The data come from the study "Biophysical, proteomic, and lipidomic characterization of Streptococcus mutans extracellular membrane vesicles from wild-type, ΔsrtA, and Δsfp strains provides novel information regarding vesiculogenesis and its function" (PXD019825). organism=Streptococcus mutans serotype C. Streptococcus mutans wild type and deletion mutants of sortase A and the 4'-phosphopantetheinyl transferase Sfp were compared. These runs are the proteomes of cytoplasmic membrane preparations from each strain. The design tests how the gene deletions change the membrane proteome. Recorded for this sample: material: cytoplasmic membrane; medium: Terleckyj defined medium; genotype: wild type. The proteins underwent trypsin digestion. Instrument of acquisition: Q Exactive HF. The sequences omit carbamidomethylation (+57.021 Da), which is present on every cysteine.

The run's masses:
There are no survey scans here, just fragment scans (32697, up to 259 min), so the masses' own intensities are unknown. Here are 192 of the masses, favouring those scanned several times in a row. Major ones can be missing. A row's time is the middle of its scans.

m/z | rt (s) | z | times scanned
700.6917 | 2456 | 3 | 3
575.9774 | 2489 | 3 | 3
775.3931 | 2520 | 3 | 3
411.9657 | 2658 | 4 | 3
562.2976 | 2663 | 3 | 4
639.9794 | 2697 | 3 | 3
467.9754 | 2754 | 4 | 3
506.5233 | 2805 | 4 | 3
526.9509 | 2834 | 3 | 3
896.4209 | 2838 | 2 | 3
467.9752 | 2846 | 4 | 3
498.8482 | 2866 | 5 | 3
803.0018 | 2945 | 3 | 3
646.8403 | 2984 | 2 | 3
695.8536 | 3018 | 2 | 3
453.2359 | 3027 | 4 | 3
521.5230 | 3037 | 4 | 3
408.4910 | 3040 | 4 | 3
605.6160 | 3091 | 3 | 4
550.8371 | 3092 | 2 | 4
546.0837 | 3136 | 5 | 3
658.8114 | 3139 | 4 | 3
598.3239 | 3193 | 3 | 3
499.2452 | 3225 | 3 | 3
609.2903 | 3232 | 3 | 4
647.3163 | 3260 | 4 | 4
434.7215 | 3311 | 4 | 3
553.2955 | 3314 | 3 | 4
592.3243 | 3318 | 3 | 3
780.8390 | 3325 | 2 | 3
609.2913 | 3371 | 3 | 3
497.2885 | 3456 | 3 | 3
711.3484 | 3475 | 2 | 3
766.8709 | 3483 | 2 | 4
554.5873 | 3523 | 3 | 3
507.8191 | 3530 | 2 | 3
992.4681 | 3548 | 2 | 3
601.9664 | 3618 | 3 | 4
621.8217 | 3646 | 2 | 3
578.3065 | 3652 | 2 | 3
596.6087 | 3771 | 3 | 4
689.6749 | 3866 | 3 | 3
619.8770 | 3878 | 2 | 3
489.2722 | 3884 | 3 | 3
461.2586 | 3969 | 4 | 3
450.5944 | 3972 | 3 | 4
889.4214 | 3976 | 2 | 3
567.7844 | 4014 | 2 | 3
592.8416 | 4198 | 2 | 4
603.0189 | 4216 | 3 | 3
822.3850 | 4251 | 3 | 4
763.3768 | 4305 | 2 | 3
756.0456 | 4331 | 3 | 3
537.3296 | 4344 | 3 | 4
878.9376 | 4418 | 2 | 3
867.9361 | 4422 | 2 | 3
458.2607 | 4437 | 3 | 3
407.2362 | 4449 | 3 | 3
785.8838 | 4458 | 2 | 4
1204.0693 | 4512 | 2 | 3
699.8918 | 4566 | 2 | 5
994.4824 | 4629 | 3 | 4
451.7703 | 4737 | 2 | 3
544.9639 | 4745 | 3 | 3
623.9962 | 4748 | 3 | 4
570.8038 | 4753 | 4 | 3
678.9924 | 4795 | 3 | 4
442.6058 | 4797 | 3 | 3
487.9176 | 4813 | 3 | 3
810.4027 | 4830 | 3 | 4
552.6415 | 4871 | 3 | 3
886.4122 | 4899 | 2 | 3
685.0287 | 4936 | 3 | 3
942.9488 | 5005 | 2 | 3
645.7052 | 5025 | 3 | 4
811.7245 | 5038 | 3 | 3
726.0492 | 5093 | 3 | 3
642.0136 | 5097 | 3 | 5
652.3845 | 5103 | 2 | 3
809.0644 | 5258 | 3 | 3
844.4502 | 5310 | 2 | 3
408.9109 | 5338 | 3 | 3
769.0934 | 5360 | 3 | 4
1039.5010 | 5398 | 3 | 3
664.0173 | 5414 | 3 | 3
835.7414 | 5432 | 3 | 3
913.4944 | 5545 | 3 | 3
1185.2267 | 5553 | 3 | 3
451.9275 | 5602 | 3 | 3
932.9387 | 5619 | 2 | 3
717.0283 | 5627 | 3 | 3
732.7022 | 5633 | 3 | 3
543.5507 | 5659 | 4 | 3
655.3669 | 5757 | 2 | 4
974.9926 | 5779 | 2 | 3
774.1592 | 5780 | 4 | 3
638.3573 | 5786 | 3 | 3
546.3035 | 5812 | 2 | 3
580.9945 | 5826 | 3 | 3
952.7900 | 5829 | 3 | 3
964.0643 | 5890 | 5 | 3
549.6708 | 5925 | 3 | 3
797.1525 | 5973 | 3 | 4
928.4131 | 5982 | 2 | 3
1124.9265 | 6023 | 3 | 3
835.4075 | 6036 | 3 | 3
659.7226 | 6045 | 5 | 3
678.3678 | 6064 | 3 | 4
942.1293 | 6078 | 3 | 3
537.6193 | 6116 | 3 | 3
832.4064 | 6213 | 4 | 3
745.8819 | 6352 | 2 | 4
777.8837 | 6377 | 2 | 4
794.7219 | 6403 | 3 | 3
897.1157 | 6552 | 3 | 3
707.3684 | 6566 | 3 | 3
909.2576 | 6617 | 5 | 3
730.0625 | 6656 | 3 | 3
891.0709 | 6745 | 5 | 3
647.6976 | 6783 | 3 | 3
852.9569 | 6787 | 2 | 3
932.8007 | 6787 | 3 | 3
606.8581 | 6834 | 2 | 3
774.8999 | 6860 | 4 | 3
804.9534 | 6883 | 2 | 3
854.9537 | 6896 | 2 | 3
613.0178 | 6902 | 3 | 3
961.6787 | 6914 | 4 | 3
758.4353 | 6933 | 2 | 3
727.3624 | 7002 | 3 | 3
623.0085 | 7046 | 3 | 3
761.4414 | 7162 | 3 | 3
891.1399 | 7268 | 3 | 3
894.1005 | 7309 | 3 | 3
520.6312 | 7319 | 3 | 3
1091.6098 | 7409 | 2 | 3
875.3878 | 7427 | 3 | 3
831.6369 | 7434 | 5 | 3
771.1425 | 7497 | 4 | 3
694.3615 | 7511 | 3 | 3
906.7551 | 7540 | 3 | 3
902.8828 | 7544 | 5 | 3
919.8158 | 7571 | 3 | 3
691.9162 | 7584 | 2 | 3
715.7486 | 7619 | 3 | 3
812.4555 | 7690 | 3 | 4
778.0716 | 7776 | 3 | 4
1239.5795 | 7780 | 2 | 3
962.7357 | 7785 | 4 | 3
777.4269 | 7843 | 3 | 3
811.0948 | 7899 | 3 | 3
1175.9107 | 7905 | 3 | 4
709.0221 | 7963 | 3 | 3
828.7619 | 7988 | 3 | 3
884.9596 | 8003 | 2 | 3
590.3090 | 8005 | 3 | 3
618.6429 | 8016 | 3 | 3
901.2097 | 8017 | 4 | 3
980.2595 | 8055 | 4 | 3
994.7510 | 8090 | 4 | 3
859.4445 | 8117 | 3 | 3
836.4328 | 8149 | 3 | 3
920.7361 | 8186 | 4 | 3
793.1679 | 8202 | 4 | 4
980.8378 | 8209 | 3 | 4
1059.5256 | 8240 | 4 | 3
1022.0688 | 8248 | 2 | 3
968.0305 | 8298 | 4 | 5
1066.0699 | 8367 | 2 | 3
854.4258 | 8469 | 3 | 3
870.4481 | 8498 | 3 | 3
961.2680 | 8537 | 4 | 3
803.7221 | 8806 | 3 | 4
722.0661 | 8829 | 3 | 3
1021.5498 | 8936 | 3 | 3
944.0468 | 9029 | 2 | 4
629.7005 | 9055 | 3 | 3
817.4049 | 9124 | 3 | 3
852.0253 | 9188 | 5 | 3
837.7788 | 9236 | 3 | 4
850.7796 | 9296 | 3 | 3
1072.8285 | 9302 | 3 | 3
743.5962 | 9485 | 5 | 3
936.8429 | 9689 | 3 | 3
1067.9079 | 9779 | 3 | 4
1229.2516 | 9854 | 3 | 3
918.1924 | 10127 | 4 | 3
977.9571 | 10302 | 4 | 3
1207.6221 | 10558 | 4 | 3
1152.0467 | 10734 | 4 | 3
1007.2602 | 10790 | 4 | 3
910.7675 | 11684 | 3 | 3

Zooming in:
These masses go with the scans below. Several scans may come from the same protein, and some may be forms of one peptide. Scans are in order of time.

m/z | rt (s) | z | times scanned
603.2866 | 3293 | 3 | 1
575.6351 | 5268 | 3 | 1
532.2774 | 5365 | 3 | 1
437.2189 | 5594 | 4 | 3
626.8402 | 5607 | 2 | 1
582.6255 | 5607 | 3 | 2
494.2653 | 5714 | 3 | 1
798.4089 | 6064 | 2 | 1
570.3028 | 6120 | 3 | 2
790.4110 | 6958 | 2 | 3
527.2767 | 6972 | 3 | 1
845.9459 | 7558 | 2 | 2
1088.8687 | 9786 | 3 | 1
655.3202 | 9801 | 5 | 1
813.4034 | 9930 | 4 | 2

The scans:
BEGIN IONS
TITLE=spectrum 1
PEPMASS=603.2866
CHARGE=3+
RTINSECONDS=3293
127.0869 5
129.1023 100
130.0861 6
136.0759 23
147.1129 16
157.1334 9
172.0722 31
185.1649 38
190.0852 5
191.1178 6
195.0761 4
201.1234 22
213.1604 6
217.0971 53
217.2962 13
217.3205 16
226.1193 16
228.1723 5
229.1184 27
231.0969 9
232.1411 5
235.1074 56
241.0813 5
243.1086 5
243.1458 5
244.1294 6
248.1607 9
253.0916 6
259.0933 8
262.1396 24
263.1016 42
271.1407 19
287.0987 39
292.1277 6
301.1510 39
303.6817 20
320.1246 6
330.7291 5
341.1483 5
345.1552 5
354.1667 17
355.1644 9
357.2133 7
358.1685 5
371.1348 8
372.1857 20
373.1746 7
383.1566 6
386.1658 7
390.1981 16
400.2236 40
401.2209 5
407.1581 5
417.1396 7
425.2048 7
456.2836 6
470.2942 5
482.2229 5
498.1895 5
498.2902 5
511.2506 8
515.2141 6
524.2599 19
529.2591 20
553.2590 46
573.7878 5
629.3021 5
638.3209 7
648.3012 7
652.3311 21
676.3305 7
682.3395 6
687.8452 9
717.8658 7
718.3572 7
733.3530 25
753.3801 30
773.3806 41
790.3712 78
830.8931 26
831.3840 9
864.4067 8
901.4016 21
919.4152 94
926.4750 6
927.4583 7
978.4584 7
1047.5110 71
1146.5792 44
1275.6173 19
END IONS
Match: FDGNVEVKEGGFEVN[Ammonia-loss]GK - medium, 70%
Protein: Glyceraldehyde-3-phosphate dehydrogenase (gapC, Q8DVV3), if the peptide is right
Ions assigned:
y1-H2O: 129.1023
y9: 919.4152
y8: 790.3712
y10: 1047.5110
a2: 235.1074
y11: 1146.5792
b2: 263.1016
y15^2+: 773.3806
y4: 400.2236
y3: 301.1510
internal DGN: 287.0987
internal GN: 172.0722
internal VE: 229.1184
y16^2+: 830.8931
y7: 733.3530
internal VE-CO: 201.1234
y9-H2O: 901.4016
y5: 529.2591
internal KEGG: 372.1857
y12: 1275.6173
y10^2+: 524.2599
internal GNV: 271.1407
y1: 147.1129
y13^2+: 687.8452
b16^2+: 831.3840
y5-H2O: 511.2506
b4-NH3: 417.1396
internal EVK: 357.2133
y12^2+: 638.3209
y6: 676.3305
internal DGNV: 386.1658
y1-NH3: 130.0861
internal EVN[Ammonia-loss]G: 383.1566
internal VEVK: 456.2836
b3: 320.1246
a3: 292.1277
internal VK: 228.1723
y12-H2O^2+: 629.3021
y11^2+: 573.7878

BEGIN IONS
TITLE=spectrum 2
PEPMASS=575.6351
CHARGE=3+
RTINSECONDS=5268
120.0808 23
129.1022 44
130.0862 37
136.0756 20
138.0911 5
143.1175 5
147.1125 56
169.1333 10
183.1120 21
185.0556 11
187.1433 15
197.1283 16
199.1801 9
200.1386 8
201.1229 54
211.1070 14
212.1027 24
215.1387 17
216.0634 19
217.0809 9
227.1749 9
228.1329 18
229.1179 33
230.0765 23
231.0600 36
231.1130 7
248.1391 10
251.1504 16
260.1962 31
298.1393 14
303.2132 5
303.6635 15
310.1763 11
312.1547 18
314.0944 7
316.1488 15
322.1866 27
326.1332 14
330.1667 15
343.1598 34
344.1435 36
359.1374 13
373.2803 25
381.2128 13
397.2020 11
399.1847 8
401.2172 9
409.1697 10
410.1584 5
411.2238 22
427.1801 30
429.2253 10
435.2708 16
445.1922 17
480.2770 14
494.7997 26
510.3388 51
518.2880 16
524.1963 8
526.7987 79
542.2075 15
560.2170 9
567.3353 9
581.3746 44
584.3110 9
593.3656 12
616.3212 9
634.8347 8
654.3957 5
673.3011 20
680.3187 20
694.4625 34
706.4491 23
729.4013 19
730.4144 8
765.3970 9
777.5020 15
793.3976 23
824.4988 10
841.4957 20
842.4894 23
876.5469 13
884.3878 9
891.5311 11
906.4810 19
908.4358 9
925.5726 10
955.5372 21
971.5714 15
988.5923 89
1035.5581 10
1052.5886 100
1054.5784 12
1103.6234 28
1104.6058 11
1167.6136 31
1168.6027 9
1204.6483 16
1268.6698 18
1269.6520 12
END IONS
Match: IN[Deamidated]DLTDPNM[Oxidation]LAHLLK - medium, 80%
Protein: Glyceraldehyde-3-phosphate dehydrogenase (gapC, Q8DVV3), if the peptide is right
Ions assigned:
y9: 1052.5886
y9-CH4SO: 988.5923
y9^2+: 526.7987
y1: 147.1125
a2: 201.1229
y4: 510.3388
y5: 581.3746
y1-H2O: 129.1022
y1-NH3: 130.0862
internal N[Deamidated]D: 231.0600
b3: 344.1435
y6: 694.4625
b2: 229.1179
y2: 260.1962
y10: 1167.6136
y10-CH4SO: 1103.6234
internal LAH: 322.1866
y9-CH4SO^2+: 494.7997
y3: 373.2803
internal PN: 212.1027
y8: 955.5372
internal PNM[Oxidation]LAH: 680.3187
b6: 673.3011
y7: 841.4957
y11: 1268.6698
internal DLT-H2O: 312.1547
internal LT: 215.1387
internal N[Deamidated]DLT: 445.1922
y9-NH3^2+: 518.2880
internal HL: 251.1504
internal LAHL: 435.2708
internal LT-H2O: 197.1283
y3^2+: 187.1433
internal DLT: 330.1667
a3: 316.1488
b2-H2O: 211.1070
b3-H2O: 326.1332
internal PNM[Oxidation]: 359.1374
y9-NH3: 1035.5581
y10^2+: 584.3110
internal TD: 217.0809
internal LL-CO: 199.1801
internal LL: 227.1749
y11^2+: 634.8347

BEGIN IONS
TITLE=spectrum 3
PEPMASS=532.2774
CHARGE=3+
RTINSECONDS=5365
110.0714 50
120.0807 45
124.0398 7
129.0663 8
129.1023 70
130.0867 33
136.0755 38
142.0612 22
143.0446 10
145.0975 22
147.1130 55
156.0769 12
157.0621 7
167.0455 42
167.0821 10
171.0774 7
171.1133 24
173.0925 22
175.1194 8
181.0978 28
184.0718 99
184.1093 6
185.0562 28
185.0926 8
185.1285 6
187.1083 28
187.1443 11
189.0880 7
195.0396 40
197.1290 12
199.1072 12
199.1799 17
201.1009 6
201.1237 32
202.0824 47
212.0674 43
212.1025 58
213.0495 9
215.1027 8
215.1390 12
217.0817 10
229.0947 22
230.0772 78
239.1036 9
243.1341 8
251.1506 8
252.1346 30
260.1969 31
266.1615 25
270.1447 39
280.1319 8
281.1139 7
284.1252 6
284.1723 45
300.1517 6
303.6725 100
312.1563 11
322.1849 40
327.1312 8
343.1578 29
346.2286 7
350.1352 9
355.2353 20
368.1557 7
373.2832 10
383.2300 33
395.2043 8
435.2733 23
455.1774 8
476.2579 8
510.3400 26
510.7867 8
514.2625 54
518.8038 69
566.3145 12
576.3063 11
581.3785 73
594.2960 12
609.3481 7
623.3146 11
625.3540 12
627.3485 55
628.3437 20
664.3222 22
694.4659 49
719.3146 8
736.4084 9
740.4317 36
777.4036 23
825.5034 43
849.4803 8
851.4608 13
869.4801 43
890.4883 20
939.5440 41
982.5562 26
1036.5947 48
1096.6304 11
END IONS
Match: NDLTDPNMLAHLLK - high, 99%
Protein: Glyceraldehyde-3-phosphate dehydrogenase (gapC, Q8DVV3)
Ions assigned:
b2: 230.0772
y5: 581.3785
y1-H2O: 129.1023
y9^2+: 518.8038
y1: 147.1130
immonium H: 110.0714
y6: 694.4659
y9: 1036.5947
a2: 202.0824
b2-H2O: 212.0674
y7: 825.5034
y8: 939.5440
internal LAH: 322.1849
y1-NH3: 130.0867
y2: 260.1969
b3: 343.1578
y4: 510.3400
internal LAHL: 435.2733
internal PNMLAH: 664.3222
y3^2+: 187.1443
y3: 373.2832
b2-NH3: 213.0495
internal DPN: 327.1312

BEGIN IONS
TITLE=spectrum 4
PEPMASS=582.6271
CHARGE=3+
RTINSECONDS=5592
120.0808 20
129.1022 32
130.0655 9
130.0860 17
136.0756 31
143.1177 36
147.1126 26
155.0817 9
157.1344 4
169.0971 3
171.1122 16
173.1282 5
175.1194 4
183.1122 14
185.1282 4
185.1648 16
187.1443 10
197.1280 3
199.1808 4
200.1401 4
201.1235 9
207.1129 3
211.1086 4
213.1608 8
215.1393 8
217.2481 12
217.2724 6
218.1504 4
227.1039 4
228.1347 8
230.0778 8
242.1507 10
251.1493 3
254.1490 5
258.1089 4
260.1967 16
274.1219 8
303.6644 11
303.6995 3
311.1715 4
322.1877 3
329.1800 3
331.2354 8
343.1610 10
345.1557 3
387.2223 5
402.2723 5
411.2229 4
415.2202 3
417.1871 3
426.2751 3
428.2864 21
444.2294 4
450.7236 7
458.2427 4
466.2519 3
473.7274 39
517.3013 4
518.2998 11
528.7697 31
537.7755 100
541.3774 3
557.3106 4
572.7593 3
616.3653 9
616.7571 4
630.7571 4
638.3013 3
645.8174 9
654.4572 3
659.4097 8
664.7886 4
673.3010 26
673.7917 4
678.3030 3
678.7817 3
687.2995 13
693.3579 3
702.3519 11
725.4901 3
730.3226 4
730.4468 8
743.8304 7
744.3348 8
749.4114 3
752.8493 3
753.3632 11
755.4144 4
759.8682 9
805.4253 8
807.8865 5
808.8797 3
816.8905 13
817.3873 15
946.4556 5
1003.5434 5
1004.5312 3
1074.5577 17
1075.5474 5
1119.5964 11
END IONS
Match: unassigned

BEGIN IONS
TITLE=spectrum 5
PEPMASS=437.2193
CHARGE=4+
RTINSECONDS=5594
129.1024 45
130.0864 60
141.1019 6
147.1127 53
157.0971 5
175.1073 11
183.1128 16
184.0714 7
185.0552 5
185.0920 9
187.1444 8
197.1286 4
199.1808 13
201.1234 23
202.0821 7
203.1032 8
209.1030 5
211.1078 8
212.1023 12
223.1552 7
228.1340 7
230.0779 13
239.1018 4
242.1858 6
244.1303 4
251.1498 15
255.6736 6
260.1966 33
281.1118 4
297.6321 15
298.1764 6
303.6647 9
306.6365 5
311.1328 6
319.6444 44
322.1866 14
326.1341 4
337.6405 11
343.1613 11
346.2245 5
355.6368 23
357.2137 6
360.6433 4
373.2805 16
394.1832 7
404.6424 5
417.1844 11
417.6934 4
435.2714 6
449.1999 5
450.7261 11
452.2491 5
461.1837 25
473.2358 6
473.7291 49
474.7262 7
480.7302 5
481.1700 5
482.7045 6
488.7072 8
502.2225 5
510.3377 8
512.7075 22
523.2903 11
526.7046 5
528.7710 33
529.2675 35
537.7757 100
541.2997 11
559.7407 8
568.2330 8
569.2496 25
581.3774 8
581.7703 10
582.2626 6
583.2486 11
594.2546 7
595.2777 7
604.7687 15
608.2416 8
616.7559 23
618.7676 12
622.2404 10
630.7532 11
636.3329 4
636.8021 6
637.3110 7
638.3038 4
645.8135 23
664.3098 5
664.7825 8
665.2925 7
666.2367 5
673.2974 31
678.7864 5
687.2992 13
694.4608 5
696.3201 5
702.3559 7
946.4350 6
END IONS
Against scan 3, this peptide measures about 151.04 Da heavier. Shared peaks include that scan's y1, y2, y3, y3^2+, y4, y5 and y6.
Match: INDLTDPNMLAHLLK and a calcium ion in place of two protons (+37.947 Da), position not fixed by the fragments - fairly high, 90%
Protein: Glyceraldehyde-3-phosphate dehydrogenase (gapC, Q8DVV3)
Ions assigned:
y1-NH3: 130.0864
y1: 147.1127
y1-H2O: 129.1024
y2: 260.1966
y11^2+: 645.8135
y3: 373.2805
internal LAH: 322.1866
b12^2+: 687.2992
b3: 343.1613
b2-NH3: 211.1078
y4: 510.3377
y3^2+: 187.1444
y5: 581.3774
b2: 228.1340
y12^2+: 702.3559
y2-H2O: 242.1858
internal LAHL: 435.2714
y11-H2O^2+: 636.8021
y4^2+: 255.6736
y6: 694.4608
b12-NH3^2+: 678.7864
b3-NH3: 326.1341

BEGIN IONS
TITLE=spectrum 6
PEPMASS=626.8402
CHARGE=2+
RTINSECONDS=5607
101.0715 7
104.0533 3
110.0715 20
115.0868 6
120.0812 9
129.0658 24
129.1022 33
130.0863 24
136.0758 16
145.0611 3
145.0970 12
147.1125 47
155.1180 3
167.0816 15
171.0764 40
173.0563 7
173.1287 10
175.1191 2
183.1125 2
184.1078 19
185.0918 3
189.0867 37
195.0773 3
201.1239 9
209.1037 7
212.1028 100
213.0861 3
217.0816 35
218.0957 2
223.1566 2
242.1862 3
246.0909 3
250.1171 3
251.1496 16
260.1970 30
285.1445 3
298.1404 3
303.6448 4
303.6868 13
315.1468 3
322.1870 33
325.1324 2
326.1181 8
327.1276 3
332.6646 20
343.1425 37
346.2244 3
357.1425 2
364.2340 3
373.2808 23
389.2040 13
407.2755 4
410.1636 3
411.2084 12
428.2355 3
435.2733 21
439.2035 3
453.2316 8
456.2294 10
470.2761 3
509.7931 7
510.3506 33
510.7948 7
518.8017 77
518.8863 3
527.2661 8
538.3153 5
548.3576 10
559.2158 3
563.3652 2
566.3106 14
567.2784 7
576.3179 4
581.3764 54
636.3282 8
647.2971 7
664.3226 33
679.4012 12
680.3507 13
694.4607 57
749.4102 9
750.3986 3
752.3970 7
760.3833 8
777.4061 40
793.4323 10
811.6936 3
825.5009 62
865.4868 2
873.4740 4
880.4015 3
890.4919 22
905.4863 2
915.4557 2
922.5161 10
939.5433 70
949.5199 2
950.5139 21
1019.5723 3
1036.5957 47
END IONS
Compared with scan 3, the neutral mass is about 342.14 Da lighter. Recurring here: that scan's y2, y3, y5, y6, y7, y8, y9 and y9^2+.
Match: TDPNMLAHLLK - high, 99%
Protein: Glyceraldehyde-3-phosphate dehydrogenase (gapC, Q8DVV3)
Ions assigned:
internal PN: 212.1028
y9^2+: 518.8017
y8: 939.5433
y7: 825.5009
y6: 694.4607
y5: 581.3764
y1: 147.1125
y9: 1036.5957
a2: 189.0867
internal PNM: 343.1425
b2: 217.0816
internal PNMLAH: 664.3226
internal LAH: 322.1870
y1-H2O: 129.1022
y2: 260.1970
y1-NH3: 130.0863
y3: 373.2808
internal LAHL: 435.2733
immonium H: 110.0715
internal PN-CO: 184.1078
internal HL: 251.1496
internal PNML: 456.2294
y8-NH3: 922.5161
internal PNMLA: 527.2661
internal AH: 209.1037
y10^2+: 576.3179
y8^2+: 470.2761
internal HLL: 364.2340
internal DP: 213.0861
internal DPN: 327.1276
y9-NH3: 1019.5723
b5: 559.2158
b8: 880.4015
internal NM: 246.0909
y2-H2O: 242.1862
b4-H2O: 410.1636
immonium M: 104.0533
internal DP-CO: 185.0918
internal NM-CO: 218.0957
internal HL-CO: 223.1566

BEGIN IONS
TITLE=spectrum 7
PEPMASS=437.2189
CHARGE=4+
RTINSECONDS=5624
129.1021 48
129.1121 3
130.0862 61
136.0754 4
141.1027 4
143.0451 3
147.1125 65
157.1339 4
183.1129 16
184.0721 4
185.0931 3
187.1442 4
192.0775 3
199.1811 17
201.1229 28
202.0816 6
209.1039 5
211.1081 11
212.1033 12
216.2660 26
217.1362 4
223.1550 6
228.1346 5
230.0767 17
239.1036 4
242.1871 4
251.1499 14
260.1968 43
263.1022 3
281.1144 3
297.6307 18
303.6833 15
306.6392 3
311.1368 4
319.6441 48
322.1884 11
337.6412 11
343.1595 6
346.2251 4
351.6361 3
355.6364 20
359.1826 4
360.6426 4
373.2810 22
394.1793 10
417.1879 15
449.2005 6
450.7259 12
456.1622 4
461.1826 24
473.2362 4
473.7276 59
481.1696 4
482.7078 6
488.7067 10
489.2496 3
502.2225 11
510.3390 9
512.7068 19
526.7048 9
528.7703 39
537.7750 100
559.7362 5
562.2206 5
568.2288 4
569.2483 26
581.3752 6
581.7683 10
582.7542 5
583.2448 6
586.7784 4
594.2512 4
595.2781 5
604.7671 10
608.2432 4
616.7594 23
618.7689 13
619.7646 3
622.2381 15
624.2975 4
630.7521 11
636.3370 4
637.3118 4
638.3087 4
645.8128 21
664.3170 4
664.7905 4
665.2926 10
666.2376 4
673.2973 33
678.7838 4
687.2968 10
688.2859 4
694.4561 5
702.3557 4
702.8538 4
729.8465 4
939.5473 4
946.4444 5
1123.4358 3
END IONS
Same precursor as scan 5. Shared peaks include that scan's y2, y3, y3^2+, y4, y5, y6, y11^2+ and y12^2+.
Match: INDLTDPNMLAHLLK with a calcium ion in place of two protons (+37.947 Da); the site is not settled - fairly high, 90%
Protein: Glyceraldehyde-3-phosphate dehydrogenase (gapC, Q8DVV3)
Ions assigned:
y1: 147.1125
y1-NH3: 130.0862
y1-H2O: 129.1021
y2: 260.1968
y3: 373.2810
y11^2+: 645.8128
b2-NH3: 211.1081
internal LAH: 322.1884
b12^2+: 687.2968
y4: 510.3390
b3: 343.1595
y5: 581.3752
b2: 228.1346
y6: 694.4561
y2-H2O: 242.1871
y12^2+ isotope: 702.8538
b12-NH3^2+: 678.7838
y10-NH3^2+: 586.7784
y3^2+: 187.1442
y12^2+: 702.3557
y8: 939.5473

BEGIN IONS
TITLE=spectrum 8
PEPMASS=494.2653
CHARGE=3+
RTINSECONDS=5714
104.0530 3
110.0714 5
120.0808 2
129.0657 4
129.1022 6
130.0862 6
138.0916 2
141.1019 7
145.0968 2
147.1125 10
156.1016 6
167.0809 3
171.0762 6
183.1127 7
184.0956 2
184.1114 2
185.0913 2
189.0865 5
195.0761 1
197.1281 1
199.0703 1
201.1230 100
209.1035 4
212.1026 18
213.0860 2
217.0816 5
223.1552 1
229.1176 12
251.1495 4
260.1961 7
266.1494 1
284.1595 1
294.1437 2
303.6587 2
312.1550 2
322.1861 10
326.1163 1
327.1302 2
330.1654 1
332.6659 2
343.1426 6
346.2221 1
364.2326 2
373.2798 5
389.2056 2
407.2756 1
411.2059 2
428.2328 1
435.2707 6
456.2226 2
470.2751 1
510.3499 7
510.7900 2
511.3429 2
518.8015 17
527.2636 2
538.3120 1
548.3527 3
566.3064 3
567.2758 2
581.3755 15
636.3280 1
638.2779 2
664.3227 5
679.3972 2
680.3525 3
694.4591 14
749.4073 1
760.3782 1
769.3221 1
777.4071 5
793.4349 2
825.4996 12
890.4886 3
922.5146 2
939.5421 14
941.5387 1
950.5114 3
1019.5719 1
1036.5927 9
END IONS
Compared with scan 3, this peptide measures about 114.04 Da lighter. Recurring here: scan 3's y2, y3, y5, y6, y7, y8, y9 and y9^2+. Shifted by that mass: scan 3's b3 to 229.1176 (b2 here).
Match: DLTDPNMLAHLLK - high, 99%
Protein: Glyceraldehyde-3-phosphate dehydrogenase (gapC, Q8DVV3)
Ions assigned:
a2: 201.1230
internal PN: 212.1026
y9^2+: 518.8015
y5: 581.3755
y6: 694.4591
y8: 939.5421
b2: 229.1176
y7: 825.4996
internal LAH: 322.1861
y1: 147.1125
y9: 1036.5927
y2: 260.1961
internal PNM: 343.1426
internal LAHL: 435.2707
y1-H2O: 129.1022
y1-NH3: 130.0862
internal TD: 217.0816
immonium H: 110.0714
internal TD-CO: 189.0865
internal PNMLAH: 664.3227
y3: 373.2798
internal HL: 251.1495
internal AH: 209.1035
immonium M: 104.0530
internal DPN: 327.1302
b6-H2O: 638.2779
internal DP-CO: 185.0913
b3-H2O: 312.1550
y8-NH3: 922.5146
internal PNMLA: 527.2636
internal DP: 213.0860
internal HLL: 364.2326
b7-H2O: 769.3221
internal HL-CO: 223.1552
internal TD-H2O: 199.0703
b3: 330.1654
y8^2+: 470.2751
y9-NH3: 1019.5719

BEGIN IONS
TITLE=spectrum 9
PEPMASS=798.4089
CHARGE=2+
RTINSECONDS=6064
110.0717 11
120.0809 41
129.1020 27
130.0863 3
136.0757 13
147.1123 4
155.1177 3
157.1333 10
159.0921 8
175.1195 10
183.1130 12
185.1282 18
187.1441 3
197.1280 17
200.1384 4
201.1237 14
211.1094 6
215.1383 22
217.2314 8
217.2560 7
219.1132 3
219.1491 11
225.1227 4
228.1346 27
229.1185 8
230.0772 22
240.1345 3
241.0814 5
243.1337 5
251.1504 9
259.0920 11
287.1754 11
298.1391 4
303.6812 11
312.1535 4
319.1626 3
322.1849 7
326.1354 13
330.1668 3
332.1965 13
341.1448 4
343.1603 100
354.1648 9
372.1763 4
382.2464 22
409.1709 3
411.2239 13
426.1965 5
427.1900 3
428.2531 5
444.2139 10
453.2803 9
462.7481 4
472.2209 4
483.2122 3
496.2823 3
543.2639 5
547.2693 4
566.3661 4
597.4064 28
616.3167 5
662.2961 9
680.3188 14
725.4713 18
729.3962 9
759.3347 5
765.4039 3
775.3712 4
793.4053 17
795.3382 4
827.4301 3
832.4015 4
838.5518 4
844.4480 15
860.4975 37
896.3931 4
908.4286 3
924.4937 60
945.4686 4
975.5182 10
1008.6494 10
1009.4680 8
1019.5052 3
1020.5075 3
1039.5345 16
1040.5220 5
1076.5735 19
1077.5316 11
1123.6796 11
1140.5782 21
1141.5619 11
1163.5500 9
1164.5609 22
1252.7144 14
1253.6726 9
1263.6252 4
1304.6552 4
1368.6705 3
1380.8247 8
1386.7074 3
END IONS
Match: INDLTDPNM[Oxidation]LAHLL - high, 99%
Protein: Glyceraldehyde-3-phosphate dehydrogenase (gapC, Q8DVV3)
Ions assigned:
b3: 343.1603
y8: 924.4937
y8-CH4SO: 860.4975
b2: 228.1346
y3: 382.2464
y10: 1140.5782
y10-CH4SO: 1076.5735
y9: 1039.5345
internal PNM[Oxidation]LAH: 680.3188
b3-NH3: 326.1354
immonium H: 110.0717
y9-CH4SO: 975.5182
y11: 1253.6726
y4: 453.2803
internal LAH: 322.1849
b2-NH3: 211.1094
internal PNM[Oxidation]L: 472.2209
a2: 200.1384
y8^2+: 462.7481
internal DLT-H2O: 312.1535
y5: 566.3661
y7: 827.4301
y12: 1368.6705
internal DLT: 330.1668

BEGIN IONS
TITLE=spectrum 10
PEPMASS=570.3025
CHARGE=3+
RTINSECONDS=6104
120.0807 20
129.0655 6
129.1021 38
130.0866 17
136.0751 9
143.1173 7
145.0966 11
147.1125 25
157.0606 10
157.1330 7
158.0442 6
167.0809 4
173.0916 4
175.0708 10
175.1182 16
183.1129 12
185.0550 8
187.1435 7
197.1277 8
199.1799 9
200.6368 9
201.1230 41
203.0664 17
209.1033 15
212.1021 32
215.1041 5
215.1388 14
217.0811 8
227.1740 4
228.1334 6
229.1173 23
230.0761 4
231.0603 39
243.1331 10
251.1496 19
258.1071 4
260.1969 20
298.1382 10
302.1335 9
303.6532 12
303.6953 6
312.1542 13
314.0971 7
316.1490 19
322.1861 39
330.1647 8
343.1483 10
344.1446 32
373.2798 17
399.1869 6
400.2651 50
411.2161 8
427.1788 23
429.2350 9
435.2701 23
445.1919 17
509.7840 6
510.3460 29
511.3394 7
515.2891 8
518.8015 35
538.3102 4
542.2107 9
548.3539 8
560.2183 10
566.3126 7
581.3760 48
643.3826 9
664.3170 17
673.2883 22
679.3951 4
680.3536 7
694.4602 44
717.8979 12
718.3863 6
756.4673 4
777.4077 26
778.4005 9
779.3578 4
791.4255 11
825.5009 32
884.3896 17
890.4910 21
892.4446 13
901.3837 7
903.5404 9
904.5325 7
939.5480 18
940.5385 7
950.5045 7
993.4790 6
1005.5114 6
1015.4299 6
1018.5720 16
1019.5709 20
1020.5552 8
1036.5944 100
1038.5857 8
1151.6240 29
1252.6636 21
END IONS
Compared with scan 7, the neutral mass is about 36.96 Da lighter. Recurring here: scan 7's y1, y2, y3, y3^2+, y5, y6 and y8.
Match: IN[Deamidated]DLTDPNMLAHLLK - high, 98%
Protein: Glyceraldehyde-3-phosphate dehydrogenase (gapC, Q8DVV3)
Ions assigned:
y9: 1036.5944
y5: 581.3760
y6: 694.4602
a2: 201.1230
internal LAH: 322.1861
y1-H2O: 129.1021
y9^2+: 518.8015
b3: 344.1446
y7: 825.5009
y10: 1151.6240
y1: 147.1125
b2: 229.1173
internal LAHL: 435.2701
y11: 1252.6636
y9-NH3: 1019.5709
y2: 260.1969
a3: 316.1490
y8: 939.5480
b8: 884.3896
y1-NH3: 130.0866
internal N[Deamidated]DLT: 445.1919
y3: 373.2798
internal DLT-H2O: 312.1542
internal DLT: 330.1647
y3^2+: 187.1435
b9: 1015.4299

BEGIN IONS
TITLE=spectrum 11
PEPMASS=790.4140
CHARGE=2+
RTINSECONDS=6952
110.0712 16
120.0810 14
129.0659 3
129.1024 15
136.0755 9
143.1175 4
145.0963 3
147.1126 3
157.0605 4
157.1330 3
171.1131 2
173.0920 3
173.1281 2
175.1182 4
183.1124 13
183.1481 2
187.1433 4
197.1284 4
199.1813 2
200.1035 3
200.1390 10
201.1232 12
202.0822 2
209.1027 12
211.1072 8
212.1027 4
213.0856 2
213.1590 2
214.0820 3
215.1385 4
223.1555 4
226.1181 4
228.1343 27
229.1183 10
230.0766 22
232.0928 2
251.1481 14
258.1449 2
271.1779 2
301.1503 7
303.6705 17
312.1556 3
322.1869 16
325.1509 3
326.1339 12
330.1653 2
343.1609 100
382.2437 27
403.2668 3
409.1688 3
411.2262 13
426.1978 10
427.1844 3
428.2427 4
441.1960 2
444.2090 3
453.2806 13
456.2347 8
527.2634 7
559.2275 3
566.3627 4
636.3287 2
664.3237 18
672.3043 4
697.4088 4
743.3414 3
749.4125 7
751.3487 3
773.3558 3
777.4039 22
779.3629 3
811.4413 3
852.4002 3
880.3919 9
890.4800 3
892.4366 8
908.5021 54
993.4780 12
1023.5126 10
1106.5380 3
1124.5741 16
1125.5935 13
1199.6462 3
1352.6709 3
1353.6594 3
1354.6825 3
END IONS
Relative to scan 9, this peptide measures about 15.99 Da lighter. The peaks in common include that scan's b2, b3, y3, y4 and y5. Moved by the same mass: scan 9's y7 to 811.4413, y8 to 908.5021, y10 to 1124.5741, y12 to 1352.6709.
Match: INDLTDPNMLAHLL - high, 99%
Protein: Glyceraldehyde-3-phosphate dehydrogenase (gapC, Q8DVV3)
Ions assigned:
b3: 343.1609
y8: 908.5021
b2: 228.1343
y3: 382.2437
internal ND: 230.0766
internal PNMLAH: 664.3237
immonium H: 110.0712
internal LAH: 322.1869
y10: 1124.5741
internal HL: 251.1481
y4: 453.2806
b3-NH3: 326.1339
internal DL-CO: 201.1232
internal AH: 209.1027
internal DL: 229.1183
y9: 1023.5126
a2: 200.1390
b2-NH3: 211.1072
internal PNMLA: 527.2634
internal LT-H2O: 197.1284
y6: 697.4088
internal LT-CO: 187.1433
internal LT: 215.1385
internal HL-CO: 223.1555
y5: 566.3627
internal PN: 212.1027
b7-H2O: 751.3487
y12: 1352.6709
internal NDLT: 444.2090
b3-H2O: 325.1509
internal DLT-H2O: 312.1556
y7: 811.4413
internal DLT: 330.1653
internal DP: 213.0856
internal ND-CO: 202.0822

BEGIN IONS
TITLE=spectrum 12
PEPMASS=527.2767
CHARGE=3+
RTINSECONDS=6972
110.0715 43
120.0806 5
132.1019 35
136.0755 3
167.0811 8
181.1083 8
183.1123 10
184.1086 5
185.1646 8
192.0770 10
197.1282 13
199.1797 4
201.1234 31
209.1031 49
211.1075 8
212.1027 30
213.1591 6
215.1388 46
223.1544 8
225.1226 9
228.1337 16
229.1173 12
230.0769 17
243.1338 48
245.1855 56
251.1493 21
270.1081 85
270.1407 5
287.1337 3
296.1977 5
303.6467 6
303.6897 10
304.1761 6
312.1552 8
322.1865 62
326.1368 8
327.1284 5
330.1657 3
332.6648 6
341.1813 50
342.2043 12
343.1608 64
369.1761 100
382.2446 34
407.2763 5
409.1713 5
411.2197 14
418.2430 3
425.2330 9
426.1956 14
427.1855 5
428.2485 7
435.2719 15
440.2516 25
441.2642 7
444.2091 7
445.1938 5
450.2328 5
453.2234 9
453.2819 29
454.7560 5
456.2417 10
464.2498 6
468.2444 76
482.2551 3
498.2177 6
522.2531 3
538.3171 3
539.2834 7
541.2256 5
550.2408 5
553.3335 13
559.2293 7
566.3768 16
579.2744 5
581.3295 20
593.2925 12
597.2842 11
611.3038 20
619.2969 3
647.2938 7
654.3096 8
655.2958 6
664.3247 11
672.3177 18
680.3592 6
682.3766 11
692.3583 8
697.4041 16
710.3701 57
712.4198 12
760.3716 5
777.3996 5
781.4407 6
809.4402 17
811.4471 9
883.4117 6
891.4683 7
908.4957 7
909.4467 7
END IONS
The same neutral mass as scan 11, in a different charge state and at about the same time. Shared peaks include scan 11's b2, b3, y3, y4, y6, y7 and y8.
Match: INDLTDPNMLAHLL - high, 99%
Protein: Glyceraldehyde-3-phosphate dehydrogenase (gapC, Q8DVV3)
Ions assigned:
b3: 343.1608
internal LAH: 322.1865
y2: 245.1855
immonium H: 110.0715
y1: 132.1019
y3: 382.2446
y4: 453.2819
b6: 672.3177
b2: 228.1337
y6: 697.4041
y4-H2O: 435.2719
internal PNMLAH: 664.3247
b4: 456.2417
y7: 811.4471
internal MLAH: 453.2234
b3-NH3: 326.1368
b6-H2O: 654.3096
b2-NH3: 211.1075
internal DLT-H2O: 312.1552
internal NDLT: 444.2091
a4: 428.2485
b5-H2O: 539.2834
y8-NH3: 891.4683
y8: 908.4957
b8: 883.4117
b6-NH3: 655.2958
internal DLTD: 445.1938
internal DPN: 327.1284
y8^2+: 454.7560
internal DLT: 330.1657

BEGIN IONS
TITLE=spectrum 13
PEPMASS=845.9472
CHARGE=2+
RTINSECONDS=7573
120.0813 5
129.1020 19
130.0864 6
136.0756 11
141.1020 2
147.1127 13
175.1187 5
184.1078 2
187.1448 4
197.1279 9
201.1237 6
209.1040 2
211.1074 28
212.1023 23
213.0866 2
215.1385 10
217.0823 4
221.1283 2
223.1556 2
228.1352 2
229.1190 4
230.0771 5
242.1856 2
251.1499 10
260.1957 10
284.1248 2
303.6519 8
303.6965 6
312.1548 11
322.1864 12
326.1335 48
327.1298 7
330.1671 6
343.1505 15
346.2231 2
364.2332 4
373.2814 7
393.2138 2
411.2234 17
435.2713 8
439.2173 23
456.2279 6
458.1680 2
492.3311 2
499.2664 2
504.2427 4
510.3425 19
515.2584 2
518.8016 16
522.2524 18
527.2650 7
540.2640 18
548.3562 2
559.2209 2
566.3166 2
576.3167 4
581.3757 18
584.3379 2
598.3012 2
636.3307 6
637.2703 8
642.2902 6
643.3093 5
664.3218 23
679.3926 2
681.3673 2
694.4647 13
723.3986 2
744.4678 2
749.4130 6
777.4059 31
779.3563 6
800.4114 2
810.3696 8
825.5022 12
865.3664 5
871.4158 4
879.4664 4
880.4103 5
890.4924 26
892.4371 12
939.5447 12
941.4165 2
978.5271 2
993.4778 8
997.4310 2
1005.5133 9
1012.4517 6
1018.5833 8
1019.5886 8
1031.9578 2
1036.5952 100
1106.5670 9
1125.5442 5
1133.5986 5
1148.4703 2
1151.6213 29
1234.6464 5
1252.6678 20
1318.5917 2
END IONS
Compared with scan 10, the neutral mass is about 18.01 Da lighter. Recurring here: scan 10's y5, y6, y7, y8, y9, y9^2+, y10 and y11. Shifted by that mass: scan 10's b2 to 211.1074, b3 to 326.1335, b9 to 997.4310.
Match: IN[Ammonia-loss]DLTDPNMLAHLLK - medium, 70%
Protein: Glyceraldehyde-3-phosphate dehydrogenase (gapC, Q8DVV3), if the peptide is right
Ions assigned:
y9: 1036.5952
b3: 326.1335
y10: 1151.6213
b2: 211.1074
internal PNMLAH: 664.3218
b4: 439.2173
internal PN: 212.1023
y11: 1252.6678
y4: 510.3425
y1-H2O: 129.1020
y5: 581.3757
b5-H2O: 522.2524
b5: 540.2640
a4: 411.2234
y9^2+: 518.8016
y6: 694.4647
y1: 147.1127
y8: 939.5447
y7: 825.5022
internal LAH: 322.1864
internal DLT-H2O: 312.1548
internal LT: 215.1385
y2: 260.1957
internal HL: 251.1499
internal LT-H2O: 197.1279
internal LAHL: 435.2713
internal DPN: 327.1298
y3: 373.2814
internal PNMLA: 527.2650
internal PNML: 456.2279
y1-NH3: 130.0864
internal DL-CO: 201.1237
internal DLT: 330.1671
y11-H2O: 1234.6464
y10-H2O: 1133.5986
internal LT-CO: 187.1448
internal DL: 229.1190
internal HLL: 364.2332
internal TD: 217.0823
y10^2+: 576.3167
internal PN-CO: 184.1078
b9: 997.4310
internal AH: 209.1040
y2-H2O: 242.1856
y4-H2O: 492.3311
internal DP: 213.0866
internal HL-CO: 223.1556
internal DPNM: 458.1680
b12: 1318.5917

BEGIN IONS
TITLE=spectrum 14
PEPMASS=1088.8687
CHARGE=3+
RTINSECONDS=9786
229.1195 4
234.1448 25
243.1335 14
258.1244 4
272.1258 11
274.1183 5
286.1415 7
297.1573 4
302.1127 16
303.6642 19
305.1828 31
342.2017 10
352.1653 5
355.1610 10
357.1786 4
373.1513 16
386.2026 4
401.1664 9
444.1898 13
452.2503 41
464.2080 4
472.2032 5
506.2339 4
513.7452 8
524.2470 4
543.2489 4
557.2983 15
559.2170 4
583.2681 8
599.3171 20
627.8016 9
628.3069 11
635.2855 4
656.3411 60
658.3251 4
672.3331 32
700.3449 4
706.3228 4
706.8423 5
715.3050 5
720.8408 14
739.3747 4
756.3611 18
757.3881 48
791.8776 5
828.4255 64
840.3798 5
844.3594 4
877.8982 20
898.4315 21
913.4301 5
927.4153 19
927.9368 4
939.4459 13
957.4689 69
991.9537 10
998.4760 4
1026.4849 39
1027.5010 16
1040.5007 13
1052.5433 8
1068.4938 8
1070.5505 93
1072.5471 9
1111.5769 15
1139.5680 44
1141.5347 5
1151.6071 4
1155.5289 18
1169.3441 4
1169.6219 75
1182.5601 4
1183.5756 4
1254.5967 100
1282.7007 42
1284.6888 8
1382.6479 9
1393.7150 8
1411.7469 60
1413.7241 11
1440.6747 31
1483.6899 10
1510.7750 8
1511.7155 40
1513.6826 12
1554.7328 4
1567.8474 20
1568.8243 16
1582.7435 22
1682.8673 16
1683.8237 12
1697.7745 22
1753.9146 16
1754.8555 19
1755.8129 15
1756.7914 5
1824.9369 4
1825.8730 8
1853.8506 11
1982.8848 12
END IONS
Match: VSAE[Methyl]RDPEQIDWAADGVEIVLEATGFFASK - low, 60% or VSAER[Methyl]DPEQIDWAADGVEIVLEATGFFASK - very low, 15% or VSAERD[Methyl]PEQIDWAADGVEIVLEATGFFASK - very low, 10%
Same sequence; the site is what is uncertain.
Protein: Glyceraldehyde-3-phosphate dehydrogenase (gapC, Q8DVV3)
Ions assigned (top candidate):
b11: 1254.5967
y10: 1070.5505
y11: 1169.6219
y9: 957.4689
y8: 828.4255
y6: 656.3411
y13: 1411.7469
y7: 757.3881
b10: 1139.5680
y12: 1282.7007
y4: 452.2503
b13: 1511.7155
b9: 1026.4849
b6: 672.3331
y3: 305.1828
b12: 1440.6747
y2: 234.1448
b15: 1697.7745
b14: 1582.7435
b8: 898.4315
y5: 599.3171
b16^2+: 877.8982
y15: 1567.8474
b13^2+: 756.3611
y16: 1682.8673
internal DW: 302.1127
internal DWA: 373.1513
y17: 1753.9146
a10: 1111.5769
b5: 557.2983
b12^2+: 720.8408
internal EI: 243.1335
internal DWAA: 444.1898
b17: 1853.8506
b11^2+ isotope: 628.3069
internal DGV: 272.1258
internal VEI: 342.2017
b18^2+: 991.9537
internal PEQ: 355.1610
b11^2+: 627.8016
internal DGVE: 401.1664
b9^2+: 513.7452
internal PEQID: 583.2681
y10-H2O: 1052.5433
a17: 1825.8730
internal GVE: 286.1415
internal DW-CO: 274.1183
b15-H2O^2+: 840.3798
internal GFF: 352.1653
b14^2+: 791.8776
internal QID: 357.1786
y11-H2O: 1151.6071
internal WA: 258.1244
y18: 1824.9369
y7-H2O: 739.3747
internal ID: 229.1195

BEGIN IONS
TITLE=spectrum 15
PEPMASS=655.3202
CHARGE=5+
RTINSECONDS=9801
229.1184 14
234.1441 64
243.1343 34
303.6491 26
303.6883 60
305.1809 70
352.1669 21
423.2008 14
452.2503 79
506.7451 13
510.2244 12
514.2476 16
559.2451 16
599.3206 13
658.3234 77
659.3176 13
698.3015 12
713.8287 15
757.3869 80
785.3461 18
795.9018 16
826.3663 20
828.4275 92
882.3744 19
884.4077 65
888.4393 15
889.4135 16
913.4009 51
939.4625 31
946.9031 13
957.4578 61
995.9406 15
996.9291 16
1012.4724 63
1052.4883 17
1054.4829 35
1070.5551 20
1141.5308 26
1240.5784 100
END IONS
Match: VSAERDPEQIDWAADGVEIVLEATGFFASK with a sodium ion in place of a proton (+21.982 Da) (unlocalised) - fairly high, 90%
Protein: Glyceraldehyde-3-phosphate dehydrogenase (gapC, Q8DVV3)
Ions assigned:
b11: 1240.5784
y8: 828.4275
y7: 757.3869
y4: 452.2503
b6: 658.3234
y3: 305.1809
b8: 884.4077
y2: 234.1441
b9: 1012.4724
y9: 957.4578
internal EI: 243.1343
y9-H2O: 939.4625
internal GFF: 352.1669
y10: 1070.5551
b19^2+: 1052.4883
b18^2+: 995.9406
b12^2+: 713.8287
y17^2+: 888.4393
internal GFFA: 423.2008
internal ID: 229.1184
y5: 599.3206
b9^2+: 506.7451

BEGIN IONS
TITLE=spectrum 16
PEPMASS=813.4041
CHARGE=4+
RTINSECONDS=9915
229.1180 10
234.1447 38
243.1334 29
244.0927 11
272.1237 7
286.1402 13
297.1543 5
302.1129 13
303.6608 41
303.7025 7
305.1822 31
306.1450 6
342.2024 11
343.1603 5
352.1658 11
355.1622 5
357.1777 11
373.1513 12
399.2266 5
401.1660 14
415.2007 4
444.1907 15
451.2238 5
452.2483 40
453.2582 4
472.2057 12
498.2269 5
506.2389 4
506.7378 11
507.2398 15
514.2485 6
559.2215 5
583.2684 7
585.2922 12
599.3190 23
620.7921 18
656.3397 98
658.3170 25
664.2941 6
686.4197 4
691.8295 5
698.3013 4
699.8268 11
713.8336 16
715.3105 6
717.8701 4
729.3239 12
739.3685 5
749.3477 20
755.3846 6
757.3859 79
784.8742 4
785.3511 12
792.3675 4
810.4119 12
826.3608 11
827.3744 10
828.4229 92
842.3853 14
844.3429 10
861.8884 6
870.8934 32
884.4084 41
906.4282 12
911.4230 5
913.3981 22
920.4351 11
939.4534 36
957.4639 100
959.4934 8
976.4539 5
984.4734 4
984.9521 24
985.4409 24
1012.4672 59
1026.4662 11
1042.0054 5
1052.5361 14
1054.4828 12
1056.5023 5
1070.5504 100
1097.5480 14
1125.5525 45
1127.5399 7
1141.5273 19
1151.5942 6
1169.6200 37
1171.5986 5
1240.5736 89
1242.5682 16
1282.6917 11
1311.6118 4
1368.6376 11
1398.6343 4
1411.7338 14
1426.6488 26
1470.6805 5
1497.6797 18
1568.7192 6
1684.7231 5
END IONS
Relative to scan 15, the neutral mass is about 21.98 Da lighter. Recurring here: scan 15's y2, y3, y4, y5, y7, y8, y9 and y10. Moved by the same mass, divided by the ion's charge: that scan's b18^2+ to 984.9521.
Match: VSAERDPEQIDWAADGVEIVLEATGFFASK - high, 99%
Protein: Glyceraldehyde-3-phosphate dehydrogenase (gapC, Q8DVV3)
Ions assigned:
y9: 957.4639
y10: 1070.5504
y6: 656.3397
y8: 828.4229
b11: 1240.5736
y7: 757.3859
b9: 1012.4672
b10: 1125.5525
b8: 884.4084
y4: 452.2483
y2: 234.1447
y11: 1169.6200
y9-H2O: 939.4534
b16^2+: 870.8934
y3: 305.1822
internal EI: 243.1334
b12: 1426.6488
b6: 658.3170
b18^2+: 984.9521
y5: 599.3190
b13^2+: 749.3477
b11^2+: 620.7921
b13: 1497.6797
b12^2+: 713.8336
y13: 1411.7338
b15^2+: 842.3853
y10-H2O: 1052.5361
internal DGVE: 401.1660
internal GVE: 286.1402
internal DW: 302.1129
internal DWA: 373.1513
y8-H2O: 810.4119
internal ADG: 244.0927
b9^2+: 506.7378
internal VEI: 342.2024
internal QID: 357.1777
internal GFF: 352.1658
y12: 1282.6917
b17^2+: 920.4351
internal ID: 229.1180
internal DGV: 272.1237
internal PEQID: 583.2684
internal TGF: 306.1450
b14: 1568.7192
b16-H2O^2+: 861.8884
y11-H2O: 1151.5942
internal PEQ: 355.1622
b9-NH3^2+: 498.2269
internal ADGV: 343.1603
b17-H2O^2+: 911.4230
y7-H2O: 739.3685
internal GVEI: 399.2266
b14^2+: 784.8742
a9: 984.4734

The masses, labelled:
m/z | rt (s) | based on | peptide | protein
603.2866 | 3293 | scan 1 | FDGNVEVKEGGFEVN[Ammonia-loss]GK (uncertain) | gapC, if the peptide is right
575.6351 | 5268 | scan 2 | IN[Deamidated]DLTDPNM[Oxidation]LAHLLK (uncertain) | gapC, if the peptide is right
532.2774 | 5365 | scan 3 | NDLTDPNMLAHLLK | gapC
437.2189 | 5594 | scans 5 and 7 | INDLTDPNMLAHLLK with a calcium ion in place of two protons (+37.947 Da) (unlocalised) | gapC
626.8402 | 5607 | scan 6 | TDPNMLAHLLK | gapC
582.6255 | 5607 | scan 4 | unknown | -
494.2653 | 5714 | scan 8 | DLTDPNMLAHLLK | gapC
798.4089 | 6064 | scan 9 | INDLTDPNM[Oxidation]LAHLL | gapC
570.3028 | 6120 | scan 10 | IN[Deamidated]DLTDPNMLAHLLK | gapC
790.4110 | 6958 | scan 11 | INDLTDPNMLAHLL | gapC
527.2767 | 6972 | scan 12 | INDLTDPNMLAHLL | gapC
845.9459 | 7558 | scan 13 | IN[Ammonia-loss]DLTDPNMLAHLLK (uncertain) | gapC, if the peptide is right
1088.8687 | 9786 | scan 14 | VSAE[Methyl]RDPEQIDWAADGVEIVLEATGFFASK (site uncertain) | gapC
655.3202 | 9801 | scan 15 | VSAERDPEQIDWAADGVEIVLEATGFFASK with a sodium ion in place of a proton (+21.982 Da); the site is not settled | gapC
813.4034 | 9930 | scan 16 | VSAERDPEQIDWAADGVEIVLEATGFFASK | gapC

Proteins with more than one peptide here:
- Scans 3, 5, 6, 7, 8, 9, 10, 11, 12, 14, 15 and 16: 6 peptides of Glyceraldehyde-3-phosphate dehydrogenase (gapC, Q8DVV3). These scans cover residues 32-46 and 74-103 of its 337 residues. Scans 1, 2 and 13 may belong here too.